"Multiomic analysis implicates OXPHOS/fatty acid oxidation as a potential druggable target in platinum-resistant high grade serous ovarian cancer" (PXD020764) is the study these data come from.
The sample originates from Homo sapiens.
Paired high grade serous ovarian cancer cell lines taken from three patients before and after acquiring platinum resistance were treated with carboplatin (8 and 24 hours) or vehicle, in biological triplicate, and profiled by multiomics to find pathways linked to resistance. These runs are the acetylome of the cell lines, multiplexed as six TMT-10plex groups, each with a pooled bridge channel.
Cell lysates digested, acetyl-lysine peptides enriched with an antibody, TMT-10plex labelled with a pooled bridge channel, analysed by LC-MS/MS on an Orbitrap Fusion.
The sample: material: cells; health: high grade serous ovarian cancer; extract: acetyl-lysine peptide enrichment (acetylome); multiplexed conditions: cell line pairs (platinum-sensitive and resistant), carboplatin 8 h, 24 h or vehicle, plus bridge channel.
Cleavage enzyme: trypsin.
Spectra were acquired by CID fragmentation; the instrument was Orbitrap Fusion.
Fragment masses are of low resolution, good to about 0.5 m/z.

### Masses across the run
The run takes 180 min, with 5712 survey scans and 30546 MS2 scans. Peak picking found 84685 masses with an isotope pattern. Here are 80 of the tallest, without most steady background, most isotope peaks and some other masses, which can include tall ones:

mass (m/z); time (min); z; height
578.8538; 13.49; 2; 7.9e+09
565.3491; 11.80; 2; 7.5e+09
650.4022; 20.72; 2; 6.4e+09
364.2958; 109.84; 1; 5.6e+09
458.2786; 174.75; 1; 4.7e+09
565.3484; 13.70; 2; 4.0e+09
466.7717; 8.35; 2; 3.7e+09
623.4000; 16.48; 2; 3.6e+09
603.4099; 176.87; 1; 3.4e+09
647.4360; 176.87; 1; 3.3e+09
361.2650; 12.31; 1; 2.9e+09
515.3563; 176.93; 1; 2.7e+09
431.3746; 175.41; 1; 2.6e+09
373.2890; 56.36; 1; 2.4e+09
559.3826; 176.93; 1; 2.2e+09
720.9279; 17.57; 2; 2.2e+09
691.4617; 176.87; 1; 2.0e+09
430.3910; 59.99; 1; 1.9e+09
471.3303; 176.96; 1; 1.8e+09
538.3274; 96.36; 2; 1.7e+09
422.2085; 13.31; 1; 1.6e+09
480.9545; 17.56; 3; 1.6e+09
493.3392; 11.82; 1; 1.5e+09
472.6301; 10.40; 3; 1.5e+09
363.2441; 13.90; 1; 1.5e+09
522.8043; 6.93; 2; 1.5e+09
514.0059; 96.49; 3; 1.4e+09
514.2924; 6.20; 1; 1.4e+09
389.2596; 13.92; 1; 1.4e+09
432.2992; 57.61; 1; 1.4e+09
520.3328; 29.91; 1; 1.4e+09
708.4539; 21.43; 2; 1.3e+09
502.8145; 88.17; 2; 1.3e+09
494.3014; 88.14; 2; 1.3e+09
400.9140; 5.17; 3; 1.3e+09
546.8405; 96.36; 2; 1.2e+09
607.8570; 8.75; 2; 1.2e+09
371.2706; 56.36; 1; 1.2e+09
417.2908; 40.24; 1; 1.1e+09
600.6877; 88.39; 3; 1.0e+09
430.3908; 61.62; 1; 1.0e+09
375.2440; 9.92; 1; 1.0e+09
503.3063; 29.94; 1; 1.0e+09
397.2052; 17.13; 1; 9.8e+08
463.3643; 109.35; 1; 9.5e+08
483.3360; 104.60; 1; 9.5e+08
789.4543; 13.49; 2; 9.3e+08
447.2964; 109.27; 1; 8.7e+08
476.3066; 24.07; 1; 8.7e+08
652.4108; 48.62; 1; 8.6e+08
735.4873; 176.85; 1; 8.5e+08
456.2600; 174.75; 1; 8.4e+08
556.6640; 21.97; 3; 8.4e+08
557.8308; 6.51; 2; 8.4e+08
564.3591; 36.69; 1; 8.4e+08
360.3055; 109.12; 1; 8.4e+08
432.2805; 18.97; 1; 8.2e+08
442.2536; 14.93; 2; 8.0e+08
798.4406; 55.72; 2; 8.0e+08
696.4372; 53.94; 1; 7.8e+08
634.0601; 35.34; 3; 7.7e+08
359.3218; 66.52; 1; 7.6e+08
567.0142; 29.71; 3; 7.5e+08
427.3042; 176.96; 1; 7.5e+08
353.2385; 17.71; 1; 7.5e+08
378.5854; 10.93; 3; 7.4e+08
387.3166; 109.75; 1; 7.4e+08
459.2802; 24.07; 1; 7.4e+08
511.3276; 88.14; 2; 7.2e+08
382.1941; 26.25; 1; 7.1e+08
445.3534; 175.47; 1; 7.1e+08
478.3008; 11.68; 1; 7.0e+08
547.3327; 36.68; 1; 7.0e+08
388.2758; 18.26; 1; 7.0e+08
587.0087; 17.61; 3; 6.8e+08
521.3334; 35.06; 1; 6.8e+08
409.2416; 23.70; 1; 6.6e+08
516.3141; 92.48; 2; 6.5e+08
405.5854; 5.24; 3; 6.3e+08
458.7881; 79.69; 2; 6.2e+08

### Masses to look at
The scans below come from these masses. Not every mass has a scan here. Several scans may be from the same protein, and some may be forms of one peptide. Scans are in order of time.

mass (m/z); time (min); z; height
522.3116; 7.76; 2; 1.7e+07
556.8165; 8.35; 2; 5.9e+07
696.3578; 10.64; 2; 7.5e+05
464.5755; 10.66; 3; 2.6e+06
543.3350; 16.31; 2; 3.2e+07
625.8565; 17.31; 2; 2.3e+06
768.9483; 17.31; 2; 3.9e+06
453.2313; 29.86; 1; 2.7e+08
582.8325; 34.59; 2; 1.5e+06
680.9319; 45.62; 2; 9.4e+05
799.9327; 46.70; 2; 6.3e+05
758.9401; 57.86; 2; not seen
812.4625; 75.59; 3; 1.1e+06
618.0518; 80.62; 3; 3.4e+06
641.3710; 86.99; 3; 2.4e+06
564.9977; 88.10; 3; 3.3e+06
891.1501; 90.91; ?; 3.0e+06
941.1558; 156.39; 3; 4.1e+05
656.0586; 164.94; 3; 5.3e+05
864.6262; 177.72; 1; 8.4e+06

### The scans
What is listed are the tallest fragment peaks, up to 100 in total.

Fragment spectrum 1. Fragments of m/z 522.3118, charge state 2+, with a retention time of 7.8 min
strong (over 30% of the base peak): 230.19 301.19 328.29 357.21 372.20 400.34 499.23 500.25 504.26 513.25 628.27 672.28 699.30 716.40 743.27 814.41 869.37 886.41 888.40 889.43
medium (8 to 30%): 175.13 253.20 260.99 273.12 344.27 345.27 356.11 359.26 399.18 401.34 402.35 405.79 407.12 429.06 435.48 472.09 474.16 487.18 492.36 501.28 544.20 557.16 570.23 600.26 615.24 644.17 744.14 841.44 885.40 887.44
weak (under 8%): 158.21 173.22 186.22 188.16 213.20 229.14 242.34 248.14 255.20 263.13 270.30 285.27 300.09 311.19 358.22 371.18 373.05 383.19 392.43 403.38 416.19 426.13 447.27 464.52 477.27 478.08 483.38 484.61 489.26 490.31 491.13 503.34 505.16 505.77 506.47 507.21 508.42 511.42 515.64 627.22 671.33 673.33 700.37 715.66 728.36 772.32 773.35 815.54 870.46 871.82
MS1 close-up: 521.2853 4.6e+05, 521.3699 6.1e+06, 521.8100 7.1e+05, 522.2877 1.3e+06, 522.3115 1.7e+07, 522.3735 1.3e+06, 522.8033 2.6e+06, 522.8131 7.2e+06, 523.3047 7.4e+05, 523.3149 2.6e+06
Suggested sequence: (+229.16)-AAGAGAAK(+42.01)R (very high)
Peaks accounted for: 175.13 is y1, 273.12 is a1, 301.19 is b1, 344.27 is a2, 345.27 is y2, 372.20 is b2, 373.05 is b2 isotope, 399.18 is y3-NH3, 416.19 is y3, 429.06 is b3, 487.18 is y4, 513.25 is precursor-H2O 2+, 544.20 is y5, 557.16 is b5, 600.26 is a6, 615.24 is y6, 628.27 is b6, 671.33 is a7, 672.28 is y7, 673.33 is y7 isotope, 699.30 is b7, 700.37 is b7 isotope, 743.27 is y8, 744.14 is y8 isotope, 841.44 is a8, 869.37 is b8, 870.46 is b8 isotope

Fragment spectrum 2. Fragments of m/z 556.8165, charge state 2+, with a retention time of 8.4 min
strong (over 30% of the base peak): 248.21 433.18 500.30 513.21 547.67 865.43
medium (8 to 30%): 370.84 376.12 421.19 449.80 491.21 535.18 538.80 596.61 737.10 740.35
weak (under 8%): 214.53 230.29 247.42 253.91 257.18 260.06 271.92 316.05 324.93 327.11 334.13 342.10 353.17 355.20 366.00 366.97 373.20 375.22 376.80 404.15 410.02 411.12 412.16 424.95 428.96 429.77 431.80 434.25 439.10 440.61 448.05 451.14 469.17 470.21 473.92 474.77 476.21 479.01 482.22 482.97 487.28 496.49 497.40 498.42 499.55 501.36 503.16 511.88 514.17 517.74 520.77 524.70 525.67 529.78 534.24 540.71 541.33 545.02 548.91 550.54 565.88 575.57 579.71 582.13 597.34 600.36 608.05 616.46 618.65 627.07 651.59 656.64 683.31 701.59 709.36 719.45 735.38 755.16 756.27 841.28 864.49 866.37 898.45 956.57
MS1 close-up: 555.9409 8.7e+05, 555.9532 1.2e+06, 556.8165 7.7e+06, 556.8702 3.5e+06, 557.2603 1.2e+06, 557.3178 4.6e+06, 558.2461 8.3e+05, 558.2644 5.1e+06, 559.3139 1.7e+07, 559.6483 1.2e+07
Suggested sequence: (+42.01)-ATGTGK(+42.01)HK(+229.16) (very high)
Peaks accounted for: 253.91 is b3-H2O, 370.84 is y4 2+, 373.20 is b4, 376.12 is y1, 421.19 is y5 2+, 449.80 is y6 2+, 491.21 is y7-H2O 2+, 500.30 is y7 2+, 513.21 is y2, 514.17 is y2 isotope, 547.67 is precursor-H2O 2+, 582.13 is b6-H2O, 683.31 is y3, 737.10 is b7, 740.35 is y4, 898.45 is y6

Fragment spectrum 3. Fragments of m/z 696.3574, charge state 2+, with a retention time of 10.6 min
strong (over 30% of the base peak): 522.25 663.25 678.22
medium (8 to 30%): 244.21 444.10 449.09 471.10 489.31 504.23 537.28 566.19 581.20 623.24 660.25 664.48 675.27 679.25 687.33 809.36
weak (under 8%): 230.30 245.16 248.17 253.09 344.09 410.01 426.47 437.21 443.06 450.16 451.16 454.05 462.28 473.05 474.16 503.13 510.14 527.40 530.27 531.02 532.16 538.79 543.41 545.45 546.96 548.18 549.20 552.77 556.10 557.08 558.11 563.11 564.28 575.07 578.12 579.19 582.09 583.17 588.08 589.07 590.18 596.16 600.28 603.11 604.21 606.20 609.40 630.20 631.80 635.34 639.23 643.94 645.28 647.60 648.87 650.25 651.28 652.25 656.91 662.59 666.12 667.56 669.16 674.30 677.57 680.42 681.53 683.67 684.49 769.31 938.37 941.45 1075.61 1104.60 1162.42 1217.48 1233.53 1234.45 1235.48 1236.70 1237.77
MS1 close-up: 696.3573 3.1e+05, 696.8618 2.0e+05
Suggested sequence: (+229.16)-SHEGETAYIR (very high)
Peaks accounted for: 451.16 is y3, 471.10 is b7 2+, 504.23 is y4-H2O, 522.25 is y4, 566.19 is b3-NH3, 583.17 is b3, 623.24 is y5, 687.33 is precursor-H2O 2+, 769.31 is b5, 809.36 is y7, 938.37 is y8, 941.45 is b7, 1104.60 is b8, 1217.48 is b9

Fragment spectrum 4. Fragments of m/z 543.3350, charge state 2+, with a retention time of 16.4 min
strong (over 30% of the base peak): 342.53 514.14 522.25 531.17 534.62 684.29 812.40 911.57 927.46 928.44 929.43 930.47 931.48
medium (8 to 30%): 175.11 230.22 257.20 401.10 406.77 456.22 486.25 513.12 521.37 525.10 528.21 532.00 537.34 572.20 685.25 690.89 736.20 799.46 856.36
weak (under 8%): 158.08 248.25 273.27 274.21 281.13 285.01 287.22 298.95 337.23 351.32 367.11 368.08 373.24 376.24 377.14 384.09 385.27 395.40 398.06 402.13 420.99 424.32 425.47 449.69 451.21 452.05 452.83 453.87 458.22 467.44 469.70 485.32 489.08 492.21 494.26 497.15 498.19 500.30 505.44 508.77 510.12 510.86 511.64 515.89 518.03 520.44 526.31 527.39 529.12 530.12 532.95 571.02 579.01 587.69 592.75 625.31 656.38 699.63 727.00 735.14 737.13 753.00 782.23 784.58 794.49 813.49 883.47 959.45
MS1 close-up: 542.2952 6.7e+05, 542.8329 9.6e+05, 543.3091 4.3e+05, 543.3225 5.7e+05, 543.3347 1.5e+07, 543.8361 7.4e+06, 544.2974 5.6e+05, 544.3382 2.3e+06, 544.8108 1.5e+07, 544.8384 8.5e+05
Suggested sequence: (+229.16)-GNLK(+42.01)QVR (very high)
Peaks accounted for: 175.11 is y1, 274.21 is y2, 401.10 is b2, 406.77 is b5 2+, 456.22 is b6 2+, 486.25 is a3, 497.15 is b3-NH3, 514.14 is b3, 534.62 is precursor-H2O 2+, 572.20 is y4, 684.29 is b4, 799.46 is y6, 812.40 is b5, 813.49 is b5 isotope, 911.57 is b6

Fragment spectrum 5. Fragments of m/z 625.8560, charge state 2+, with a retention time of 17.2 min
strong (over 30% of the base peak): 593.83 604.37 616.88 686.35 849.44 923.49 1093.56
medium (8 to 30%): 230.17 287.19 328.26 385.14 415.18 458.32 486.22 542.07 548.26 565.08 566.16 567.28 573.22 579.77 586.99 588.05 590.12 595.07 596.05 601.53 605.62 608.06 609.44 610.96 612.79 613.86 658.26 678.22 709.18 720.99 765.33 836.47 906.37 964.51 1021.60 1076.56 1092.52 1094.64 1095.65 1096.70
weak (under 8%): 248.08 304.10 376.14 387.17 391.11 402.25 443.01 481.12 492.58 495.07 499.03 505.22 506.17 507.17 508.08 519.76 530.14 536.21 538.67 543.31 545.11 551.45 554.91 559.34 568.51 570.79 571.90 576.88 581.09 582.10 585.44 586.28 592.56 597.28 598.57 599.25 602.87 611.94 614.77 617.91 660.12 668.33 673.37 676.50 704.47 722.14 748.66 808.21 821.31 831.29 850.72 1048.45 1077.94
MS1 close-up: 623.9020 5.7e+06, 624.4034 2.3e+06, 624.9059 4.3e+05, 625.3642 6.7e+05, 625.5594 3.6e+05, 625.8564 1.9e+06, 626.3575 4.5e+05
Suggested sequence: (+229.16)-GQASLYGK(+42.01)R (very high)
Peaks accounted for: 287.19 is b1, 385.14 is y3-NH3, 387.17 is a2, 402.25 is y3, 415.18 is b2, 458.32 is a3, 486.22 is b3, 548.26 is y4-NH3, 573.22 is b4, 616.88 is precursor-H2O 2+, 668.33 is b5-H2O, 678.22 is y5, 686.35 is b5, 765.33 is y6, 836.47 is y7, 849.44 is b6, 906.37 is b7, 964.51 is y8, 1076.56 is b8

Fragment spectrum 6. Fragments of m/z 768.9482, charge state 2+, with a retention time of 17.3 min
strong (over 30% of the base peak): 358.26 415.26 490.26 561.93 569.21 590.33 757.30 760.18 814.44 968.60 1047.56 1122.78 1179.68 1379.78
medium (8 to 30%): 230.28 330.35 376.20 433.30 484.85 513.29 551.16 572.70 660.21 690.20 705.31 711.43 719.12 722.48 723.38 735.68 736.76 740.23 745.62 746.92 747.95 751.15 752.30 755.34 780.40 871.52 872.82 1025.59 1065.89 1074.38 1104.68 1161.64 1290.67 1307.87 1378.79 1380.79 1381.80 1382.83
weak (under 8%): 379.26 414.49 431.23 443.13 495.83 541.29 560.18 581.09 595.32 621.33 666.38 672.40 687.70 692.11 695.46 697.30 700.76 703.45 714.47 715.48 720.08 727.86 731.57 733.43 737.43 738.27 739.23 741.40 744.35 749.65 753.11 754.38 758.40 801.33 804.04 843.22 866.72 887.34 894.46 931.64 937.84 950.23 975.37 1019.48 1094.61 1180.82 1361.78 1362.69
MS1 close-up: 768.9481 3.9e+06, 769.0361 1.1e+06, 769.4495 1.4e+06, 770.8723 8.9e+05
Suggested sequence: (+229.16)-QGPGPGGPK(+42.01)GGK(+229.16) (very high)
Peaks accounted for: 330.35 is a1, 358.26 is b1 or y1-H2O, 376.20 is y1, 415.26 is b2, 433.30 is y2, 484.85 is y8 2+, 490.26 is y3, 513.29 is y9 2+, 541.29 is a4, 561.93 is y10 2+, 569.21 is b4, 590.33 is y11 2+, 666.38 is b5, 705.31 is b6-H2O, 723.38 is b6, 757.30 is y5, 758.40 is y5 isotope, 760.18 is precursor-H2O 2+, 780.40 is b7, 814.44 is y6, 871.52 is y7, 968.60 is y8, 1025.59 is y9, 1047.56 is b9, 1104.68 is b10, 1122.78 is y10, 1161.64 is b11, 1179.68 is y11, 1180.82 is y11 isotope

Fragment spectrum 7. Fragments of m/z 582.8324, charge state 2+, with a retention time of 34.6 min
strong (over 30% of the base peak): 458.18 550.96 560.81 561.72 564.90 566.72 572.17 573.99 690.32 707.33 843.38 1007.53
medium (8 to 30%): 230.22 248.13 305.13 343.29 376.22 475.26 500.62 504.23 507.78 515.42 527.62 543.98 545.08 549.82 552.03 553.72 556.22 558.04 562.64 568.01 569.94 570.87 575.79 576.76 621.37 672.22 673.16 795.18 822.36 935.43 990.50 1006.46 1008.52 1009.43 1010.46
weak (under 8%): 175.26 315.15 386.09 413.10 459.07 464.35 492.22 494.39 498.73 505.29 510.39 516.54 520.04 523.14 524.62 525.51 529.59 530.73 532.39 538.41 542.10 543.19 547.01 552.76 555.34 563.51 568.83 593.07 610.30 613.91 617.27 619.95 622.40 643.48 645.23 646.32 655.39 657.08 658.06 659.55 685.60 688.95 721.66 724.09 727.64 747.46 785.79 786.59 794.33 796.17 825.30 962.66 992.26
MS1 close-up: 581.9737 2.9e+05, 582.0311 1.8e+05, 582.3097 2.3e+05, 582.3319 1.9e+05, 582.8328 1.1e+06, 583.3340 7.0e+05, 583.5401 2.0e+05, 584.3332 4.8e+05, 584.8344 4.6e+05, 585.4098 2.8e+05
Suggested sequence: (+229.16)-LDNTK(+42.01)FR (high)
Peaks accounted for: 305.13 is y2-NH3, 315.15 is a1, 343.29 is b1, 458.18 is b2, 459.07 is b2 isotope, 475.26 is y3-NH3, 492.22 is y3, 555.34 is b3-NH3, 572.17 is b3, 573.99 is precursor-H2O 2+, 655.39 is b4-H2O, 690.32 is y5-NH3, 707.33 is y5, 822.36 is y6, 843.38 is b5, 990.50 is b6

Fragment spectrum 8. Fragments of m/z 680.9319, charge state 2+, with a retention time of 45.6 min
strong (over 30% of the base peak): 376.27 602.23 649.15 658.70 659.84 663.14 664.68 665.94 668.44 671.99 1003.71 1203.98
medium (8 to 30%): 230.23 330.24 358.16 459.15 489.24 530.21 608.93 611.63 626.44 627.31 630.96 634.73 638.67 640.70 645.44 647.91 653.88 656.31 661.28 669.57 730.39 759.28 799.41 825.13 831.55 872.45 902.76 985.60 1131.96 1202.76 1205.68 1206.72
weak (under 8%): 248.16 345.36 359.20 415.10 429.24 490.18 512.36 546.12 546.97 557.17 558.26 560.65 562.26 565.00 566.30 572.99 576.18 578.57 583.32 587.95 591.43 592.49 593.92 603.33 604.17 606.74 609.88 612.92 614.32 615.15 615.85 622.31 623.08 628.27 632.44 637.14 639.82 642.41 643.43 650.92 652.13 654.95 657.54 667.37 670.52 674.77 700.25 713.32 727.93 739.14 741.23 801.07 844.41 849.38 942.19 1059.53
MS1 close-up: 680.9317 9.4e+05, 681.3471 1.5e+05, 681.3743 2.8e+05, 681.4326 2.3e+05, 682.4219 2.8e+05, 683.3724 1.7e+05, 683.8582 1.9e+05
Suggested sequence: (+229.16)-QTATQLLK(+229.16) (very high)
Peaks accounted for: 330.24 is a1, 358.16 is b1, 376.27 is y1, 459.15 is b2, 489.24 is y2, 490.18 is y2 isotope, 512.36 is b3-H2O, 530.21 is b3, 602.23 is y3, 614.32 is b4-NH3, 671.99 is precursor-H2O 2+, 730.39 is y4, 759.28 is b5, 831.55 is y5, 872.45 is b6, 902.76 is y6, 985.60 is b7, 1003.71 is y7

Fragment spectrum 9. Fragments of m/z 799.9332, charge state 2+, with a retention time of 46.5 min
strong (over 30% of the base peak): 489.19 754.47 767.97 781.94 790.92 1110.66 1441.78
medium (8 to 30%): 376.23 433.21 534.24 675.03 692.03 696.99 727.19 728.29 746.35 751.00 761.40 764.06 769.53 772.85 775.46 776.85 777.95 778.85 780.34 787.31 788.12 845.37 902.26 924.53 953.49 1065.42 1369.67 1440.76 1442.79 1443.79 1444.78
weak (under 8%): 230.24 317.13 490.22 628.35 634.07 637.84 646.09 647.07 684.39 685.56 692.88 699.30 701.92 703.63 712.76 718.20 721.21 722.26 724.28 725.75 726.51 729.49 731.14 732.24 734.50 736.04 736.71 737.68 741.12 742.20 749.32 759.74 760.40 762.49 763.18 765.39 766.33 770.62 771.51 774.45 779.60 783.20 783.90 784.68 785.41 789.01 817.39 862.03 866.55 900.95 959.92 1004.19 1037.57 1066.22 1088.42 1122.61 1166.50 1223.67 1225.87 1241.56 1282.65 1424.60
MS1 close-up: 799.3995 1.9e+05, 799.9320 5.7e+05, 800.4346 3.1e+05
Suggested sequence: (+229.16)-SGDWK(+42.01)GYTGK(+229.16) (very high)
Peaks accounted for: 317.13 is b1, 376.23 is y1, 433.21 is y2, 489.19 is b3, 490.22 is b3 isotope, 534.24 is y3, 754.47 is y5, 790.92 is precursor-H2O 2+, 817.39 is a5, 845.37 is b5, 902.26 is b6, 924.53 is y6, 1065.42 is b7, 1066.22 is b7 isotope, 1110.66 is y7, 1166.50 is b8, 1223.67 is b9, 1282.65 is y9

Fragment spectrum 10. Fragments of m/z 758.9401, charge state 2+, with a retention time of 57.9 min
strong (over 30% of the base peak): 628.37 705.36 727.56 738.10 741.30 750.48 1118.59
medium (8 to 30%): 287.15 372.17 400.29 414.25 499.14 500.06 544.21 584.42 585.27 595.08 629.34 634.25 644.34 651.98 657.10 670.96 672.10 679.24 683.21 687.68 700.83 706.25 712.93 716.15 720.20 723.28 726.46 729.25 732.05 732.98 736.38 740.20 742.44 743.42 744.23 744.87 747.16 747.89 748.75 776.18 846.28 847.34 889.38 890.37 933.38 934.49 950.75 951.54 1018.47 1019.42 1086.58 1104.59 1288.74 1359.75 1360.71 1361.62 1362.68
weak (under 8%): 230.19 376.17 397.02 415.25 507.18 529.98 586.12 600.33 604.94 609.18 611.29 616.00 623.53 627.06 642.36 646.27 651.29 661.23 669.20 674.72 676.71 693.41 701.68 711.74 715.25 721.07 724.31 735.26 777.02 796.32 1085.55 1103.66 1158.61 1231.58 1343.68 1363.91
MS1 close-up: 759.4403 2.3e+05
Suggested sequence: (+229.16)-GIVEFASK(+42.01)PAAR (very high)
Peaks accounted for: 287.15 is b1, 372.17 is a2, 397.02 is y4-NH3, 400.29 is b2, 414.25 is y4, 499.14 is b3, 584.42 is y5, 600.33 is a4, 628.37 is b4, 629.34 is b4 isotope, 747.16 is a5, 846.28 is b6, 847.34 is b6 isotope, 889.38 is y8, 933.38 is b7, 1018.47 is y9, 1085.55 is b8-H2O

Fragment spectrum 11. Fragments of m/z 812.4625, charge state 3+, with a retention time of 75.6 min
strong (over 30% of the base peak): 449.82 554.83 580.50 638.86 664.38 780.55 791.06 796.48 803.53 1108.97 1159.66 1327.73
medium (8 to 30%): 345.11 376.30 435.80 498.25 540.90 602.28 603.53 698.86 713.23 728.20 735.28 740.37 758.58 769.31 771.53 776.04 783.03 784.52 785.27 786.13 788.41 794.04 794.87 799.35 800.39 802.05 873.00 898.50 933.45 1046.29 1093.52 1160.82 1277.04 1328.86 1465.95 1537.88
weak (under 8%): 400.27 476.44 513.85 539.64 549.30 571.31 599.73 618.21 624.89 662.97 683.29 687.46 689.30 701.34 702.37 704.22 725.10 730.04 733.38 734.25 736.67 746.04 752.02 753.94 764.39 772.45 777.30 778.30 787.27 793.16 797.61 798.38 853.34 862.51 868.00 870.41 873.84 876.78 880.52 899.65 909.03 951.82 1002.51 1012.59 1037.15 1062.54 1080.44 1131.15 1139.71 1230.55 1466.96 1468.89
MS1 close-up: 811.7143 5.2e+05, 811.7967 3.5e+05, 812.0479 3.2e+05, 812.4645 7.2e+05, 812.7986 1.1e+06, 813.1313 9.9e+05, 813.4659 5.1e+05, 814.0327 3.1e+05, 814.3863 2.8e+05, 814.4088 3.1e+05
Suggested sequence: (+229.16)-DK(+229.16)PVPLPAPEMTVK(+42.01)QER (very high)
Peaks accounted for: 345.11 is b1, 449.82 is b4 2+, 498.25 is b5 2+, 554.83 is b6 2+, 580.50 is y9 2+, 602.28 is y4, 603.53 is b7 2+, 638.86 is b8 2+, 664.38 is y11 2+, 687.46 is b9 2+, 701.34 is y5, 702.37 is b2, 752.02 is b10 2+, 769.31 is y13 2+, 771.53 is a3, 784.52 is y6-H2O, 799.35 is b3, 898.50 is b4, 899.65 is b4 isotope, 933.45 is y7, 1046.29 is y16 2+, 1062.54 is y8, 1108.97 is b6, 1131.15 is b16 2+, 1159.66 is y9, 1160.82 is y9 isotope, 1230.55 is y10, 1277.04 is b8, 1327.73 is y11, 1328.86 is y11 isotope, 1537.88 is y13

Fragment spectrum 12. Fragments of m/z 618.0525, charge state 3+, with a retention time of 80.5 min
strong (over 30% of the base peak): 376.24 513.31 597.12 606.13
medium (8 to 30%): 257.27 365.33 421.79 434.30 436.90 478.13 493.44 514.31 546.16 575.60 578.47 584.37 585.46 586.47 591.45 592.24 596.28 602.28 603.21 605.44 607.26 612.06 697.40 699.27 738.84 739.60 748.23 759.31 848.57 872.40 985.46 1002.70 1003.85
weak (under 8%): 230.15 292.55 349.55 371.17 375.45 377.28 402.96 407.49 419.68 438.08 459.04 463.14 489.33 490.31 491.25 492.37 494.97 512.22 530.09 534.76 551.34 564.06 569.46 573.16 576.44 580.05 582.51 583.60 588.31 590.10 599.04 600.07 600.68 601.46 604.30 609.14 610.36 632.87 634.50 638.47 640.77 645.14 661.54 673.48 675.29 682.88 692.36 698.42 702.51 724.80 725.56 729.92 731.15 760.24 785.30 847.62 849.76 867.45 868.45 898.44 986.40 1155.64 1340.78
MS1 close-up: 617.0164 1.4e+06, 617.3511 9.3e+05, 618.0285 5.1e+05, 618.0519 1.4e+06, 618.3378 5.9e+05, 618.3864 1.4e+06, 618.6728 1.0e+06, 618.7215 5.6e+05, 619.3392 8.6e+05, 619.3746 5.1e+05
Against scan 8, the neutral mass is about 491.29 Da heavier. The peaks in common include scan 8's b5, b6, b7 and y1.
Suggested sequence: (+229.16)-QTATQLLK(+42.01)LAHK(+229.16) (very high)
Peaks accounted for: 257.27 is y2 2+, 365.33 is y7 3+, 376.24 is y1, 377.28 is y1 isotope, 434.30 is y5 2+, 436.90 is b6 2+, 493.44 is b7 2+, 513.31 is y2, 514.31 is y2 isotope, 578.47 is b8 2+, 584.37 is y3, 697.40 is y4, 698.42 is y4 isotope, 738.84 is b11 2+ or y11-H2O 2+, 748.23 is y11 2+, 759.31 is b5, 760.24 is b5 isotope, 867.45 is y5, 868.45 is y5 isotope, 872.40 is b6, 985.46 is b7, 986.40 is b7 isotope, 1155.64 is b8

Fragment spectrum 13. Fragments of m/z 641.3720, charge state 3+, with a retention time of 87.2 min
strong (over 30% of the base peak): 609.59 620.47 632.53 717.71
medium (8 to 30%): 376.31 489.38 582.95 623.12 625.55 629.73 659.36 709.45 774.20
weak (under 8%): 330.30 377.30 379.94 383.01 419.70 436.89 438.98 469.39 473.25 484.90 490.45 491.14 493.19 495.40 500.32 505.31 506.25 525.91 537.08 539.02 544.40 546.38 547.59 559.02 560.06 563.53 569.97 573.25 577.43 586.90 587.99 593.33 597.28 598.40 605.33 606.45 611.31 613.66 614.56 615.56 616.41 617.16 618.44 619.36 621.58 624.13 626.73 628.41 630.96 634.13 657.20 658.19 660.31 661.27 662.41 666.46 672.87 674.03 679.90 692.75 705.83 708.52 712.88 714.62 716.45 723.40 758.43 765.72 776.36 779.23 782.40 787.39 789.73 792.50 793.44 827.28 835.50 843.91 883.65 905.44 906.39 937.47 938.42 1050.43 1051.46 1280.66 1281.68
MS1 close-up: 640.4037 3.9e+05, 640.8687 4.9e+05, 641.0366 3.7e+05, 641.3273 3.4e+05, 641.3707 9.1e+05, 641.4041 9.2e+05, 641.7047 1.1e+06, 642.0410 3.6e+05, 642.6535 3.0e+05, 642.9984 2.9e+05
Suggested sequence: (+229.16)-DDSNLYINVK(+42.01)LK(+229.16) (very high)
Peaks accounted for: 376.31 is y1, 377.30 is y1 isotope, 489.38 is y2, 490.45 is y2 isotope, 582.95 is b8 2+, 623.12 is y8-NH3 2+ or b9-H2O 2+, 632.53 is b9 2+, 659.36 is y3, 660.31 is y3 isotope, 717.71 is b10 2+, 758.43 is y4, 774.20 is b11 2+ or b5, 937.47 is b6, 938.42 is b6 isotope, 1050.43 is b7

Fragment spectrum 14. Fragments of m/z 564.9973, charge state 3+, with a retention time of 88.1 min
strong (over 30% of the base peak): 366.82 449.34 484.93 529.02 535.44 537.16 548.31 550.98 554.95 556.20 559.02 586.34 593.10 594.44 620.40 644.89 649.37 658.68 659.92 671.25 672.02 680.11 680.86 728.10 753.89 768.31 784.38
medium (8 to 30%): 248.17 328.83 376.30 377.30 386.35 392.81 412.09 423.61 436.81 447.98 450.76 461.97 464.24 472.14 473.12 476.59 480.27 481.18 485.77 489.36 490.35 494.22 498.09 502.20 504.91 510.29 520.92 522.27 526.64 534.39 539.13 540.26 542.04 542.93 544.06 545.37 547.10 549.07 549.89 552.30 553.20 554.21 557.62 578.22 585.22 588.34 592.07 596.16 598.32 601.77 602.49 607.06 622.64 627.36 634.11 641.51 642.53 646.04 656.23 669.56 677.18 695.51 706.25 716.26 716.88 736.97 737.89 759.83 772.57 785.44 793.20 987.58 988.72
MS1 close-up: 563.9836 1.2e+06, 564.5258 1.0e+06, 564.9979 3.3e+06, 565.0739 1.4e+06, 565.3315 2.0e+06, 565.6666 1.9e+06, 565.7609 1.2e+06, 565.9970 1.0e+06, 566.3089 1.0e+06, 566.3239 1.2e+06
Suggested sequence: (+229.16)-RLC(+57.02)LQSIAFISR (very high)
Peaks accounted for: 386.35 is b1, 522.27 is y4, 550.98 is b7 2+, 559.02 is precursor-H2O 3+, 586.34 is b8 2+, 593.10 is y5, 659.92 is b9 2+, 772.57 is b4, 987.58 is b6

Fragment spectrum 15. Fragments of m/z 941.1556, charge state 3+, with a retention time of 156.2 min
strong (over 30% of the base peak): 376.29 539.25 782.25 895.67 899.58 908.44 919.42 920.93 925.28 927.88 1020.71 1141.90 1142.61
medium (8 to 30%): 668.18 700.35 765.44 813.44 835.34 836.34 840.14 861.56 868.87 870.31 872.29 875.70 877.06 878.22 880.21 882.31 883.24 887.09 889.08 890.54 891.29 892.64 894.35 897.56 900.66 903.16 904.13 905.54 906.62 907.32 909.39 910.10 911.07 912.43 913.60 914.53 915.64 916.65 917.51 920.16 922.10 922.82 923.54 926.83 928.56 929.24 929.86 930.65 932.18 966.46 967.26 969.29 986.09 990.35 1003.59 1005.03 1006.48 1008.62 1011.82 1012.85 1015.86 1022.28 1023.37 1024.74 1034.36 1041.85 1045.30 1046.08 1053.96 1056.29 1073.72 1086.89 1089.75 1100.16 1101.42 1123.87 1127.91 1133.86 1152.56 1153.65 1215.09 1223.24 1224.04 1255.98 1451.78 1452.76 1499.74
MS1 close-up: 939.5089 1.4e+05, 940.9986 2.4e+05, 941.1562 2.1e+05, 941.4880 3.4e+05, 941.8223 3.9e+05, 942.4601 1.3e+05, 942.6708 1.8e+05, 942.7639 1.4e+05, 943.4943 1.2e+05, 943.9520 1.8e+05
Suggested sequence: (+229.16)-LEDLLQDAQDEK(+42.01)EQLNEYK(+229.16) (very high)
Peaks accounted for: 376.29 is y1, 539.25 is y2, 700.35 is b4, 765.44 is y4-NH3, 782.25 is y4, 813.44 is b5, 835.34 is b12 2+, 895.67 is y5, 923.54 is b6-H2O, 1005.03 is y14 2+, 1020.71 is b15 2+, 1141.90 is b17 2+, 1152.56 is y7, 1153.65 is y7 isotope, 1451.78 is y9, 1452.76 is y9 isotope, 1499.74 is b11

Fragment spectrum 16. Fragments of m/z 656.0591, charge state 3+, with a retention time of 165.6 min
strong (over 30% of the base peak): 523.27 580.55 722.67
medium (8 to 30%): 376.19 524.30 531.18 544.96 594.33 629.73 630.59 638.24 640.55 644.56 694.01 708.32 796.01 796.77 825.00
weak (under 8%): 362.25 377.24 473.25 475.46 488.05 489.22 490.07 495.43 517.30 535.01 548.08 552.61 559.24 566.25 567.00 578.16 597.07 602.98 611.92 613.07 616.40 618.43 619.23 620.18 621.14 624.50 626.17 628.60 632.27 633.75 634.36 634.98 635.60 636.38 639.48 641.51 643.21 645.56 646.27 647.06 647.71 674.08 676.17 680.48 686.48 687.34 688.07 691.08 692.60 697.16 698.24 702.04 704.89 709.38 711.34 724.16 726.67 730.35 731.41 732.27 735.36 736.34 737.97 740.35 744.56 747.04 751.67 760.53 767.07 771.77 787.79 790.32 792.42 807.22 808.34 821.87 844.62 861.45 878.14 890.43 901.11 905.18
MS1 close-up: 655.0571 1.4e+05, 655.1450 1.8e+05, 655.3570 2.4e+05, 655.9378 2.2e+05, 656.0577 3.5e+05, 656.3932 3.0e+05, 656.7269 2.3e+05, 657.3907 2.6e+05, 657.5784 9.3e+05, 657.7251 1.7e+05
Suggested sequence: (+229.16)-M(+15.99)FGIPVVVAVNAFK(+229.16) (very high)
Peaks accounted for: 376.19 is y1, 523.27 is y2, 524.30 is y2 isotope, 544.96 is b8 2+, 580.55 is b9 2+, 594.33 is y3, 629.73 is b10 2+, 708.32 is y4, 709.38 is y4 isotope, 722.67 is b12 2+, 796.01 is b13 2+, 890.43 is b6

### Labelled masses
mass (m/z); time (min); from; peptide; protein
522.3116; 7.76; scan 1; (+229.16)-AAGAGAAK(+42.01)R; H1-5
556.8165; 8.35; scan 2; (+42.01)-ATGTGK(+42.01)HK(+229.16); BRD8
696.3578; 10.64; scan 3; (+229.16)-SHEGETAYIR; SRSF1
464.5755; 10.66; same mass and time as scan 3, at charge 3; (+229.16)-SHEGETAYIR; SRSF1
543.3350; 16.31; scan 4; (+229.16)-GNLK(+42.01)QVR; PSPC1
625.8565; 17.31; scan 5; (+229.16)-GQASLYGK(+42.01)R; SMARCC1
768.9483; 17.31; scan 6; (+229.16)-QGPGPGGPK(+42.01)GGK(+229.16); SFPQ
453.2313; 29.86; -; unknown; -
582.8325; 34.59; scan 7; (+229.16)-LDNTK(+42.01)FR; SRSF1
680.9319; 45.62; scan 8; (+229.16)-QTATQLLK(+229.16); RPL7A
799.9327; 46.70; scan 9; (+229.16)-SGDWK(+42.01)GYTGK(+229.16); GPI
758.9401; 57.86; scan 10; (+229.16)-GIVEFASK(+42.01)PAAR; SFPQ
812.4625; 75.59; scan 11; (+229.16)-DK(+229.16)PVPLPAPEMTVK(+42.01)QER; BRD8
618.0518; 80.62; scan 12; (+229.16)-QTATQLLK(+42.01)LAHK(+229.16); RPL7A
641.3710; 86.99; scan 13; (+229.16)-DDSNLYINVK(+42.01)LK(+229.16); MTHFD1
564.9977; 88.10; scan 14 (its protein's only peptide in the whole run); (+229.16)-RLC(+57.02)LQSIAFISR; TMEM33 (rests on one peptide)
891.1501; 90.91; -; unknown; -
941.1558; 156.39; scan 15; (+229.16)-LEDLLQDAQDEK(+42.01)EQLNEYK(+229.16); PLEC
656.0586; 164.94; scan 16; (+229.16)-M(+15.99)FGIPVVVAVNAFK(+229.16); MTHFD1
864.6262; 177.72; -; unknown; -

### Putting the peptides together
- Scans 2 and 11: 2 peptides of Bromodomain-containing protein 8 (BRD8, Q9H0E9). These scans cover residues 2-9 and 468-484 of its 1235 residues.
- Scans 3 and 7: 2 peptides of Serine/arginine-rich splicing factor 1 (SRSF1, Q07955). These scans cover residues 175-191 of its 248 residues.
- Scans 6 and 10: 2 peptides of Splicing factor, proline- and glutamine-rich (SFPQ, P23246). These scans cover residues 200-211 and 414-425 of its 707 residues.
- Scans 8 and 12: 2 peptides of Large ribosomal subunit protein eL8 (RPL7A, P62424). These scans cover residues 90-101 of its 266 residues.
- Scans 13 and 16: 2 peptides of C-1-tetrahydrofolate synthase, cytoplasmic (MTHFD1, P11586). These scans cover residues 47-58 and 747-760 of its 935 residues.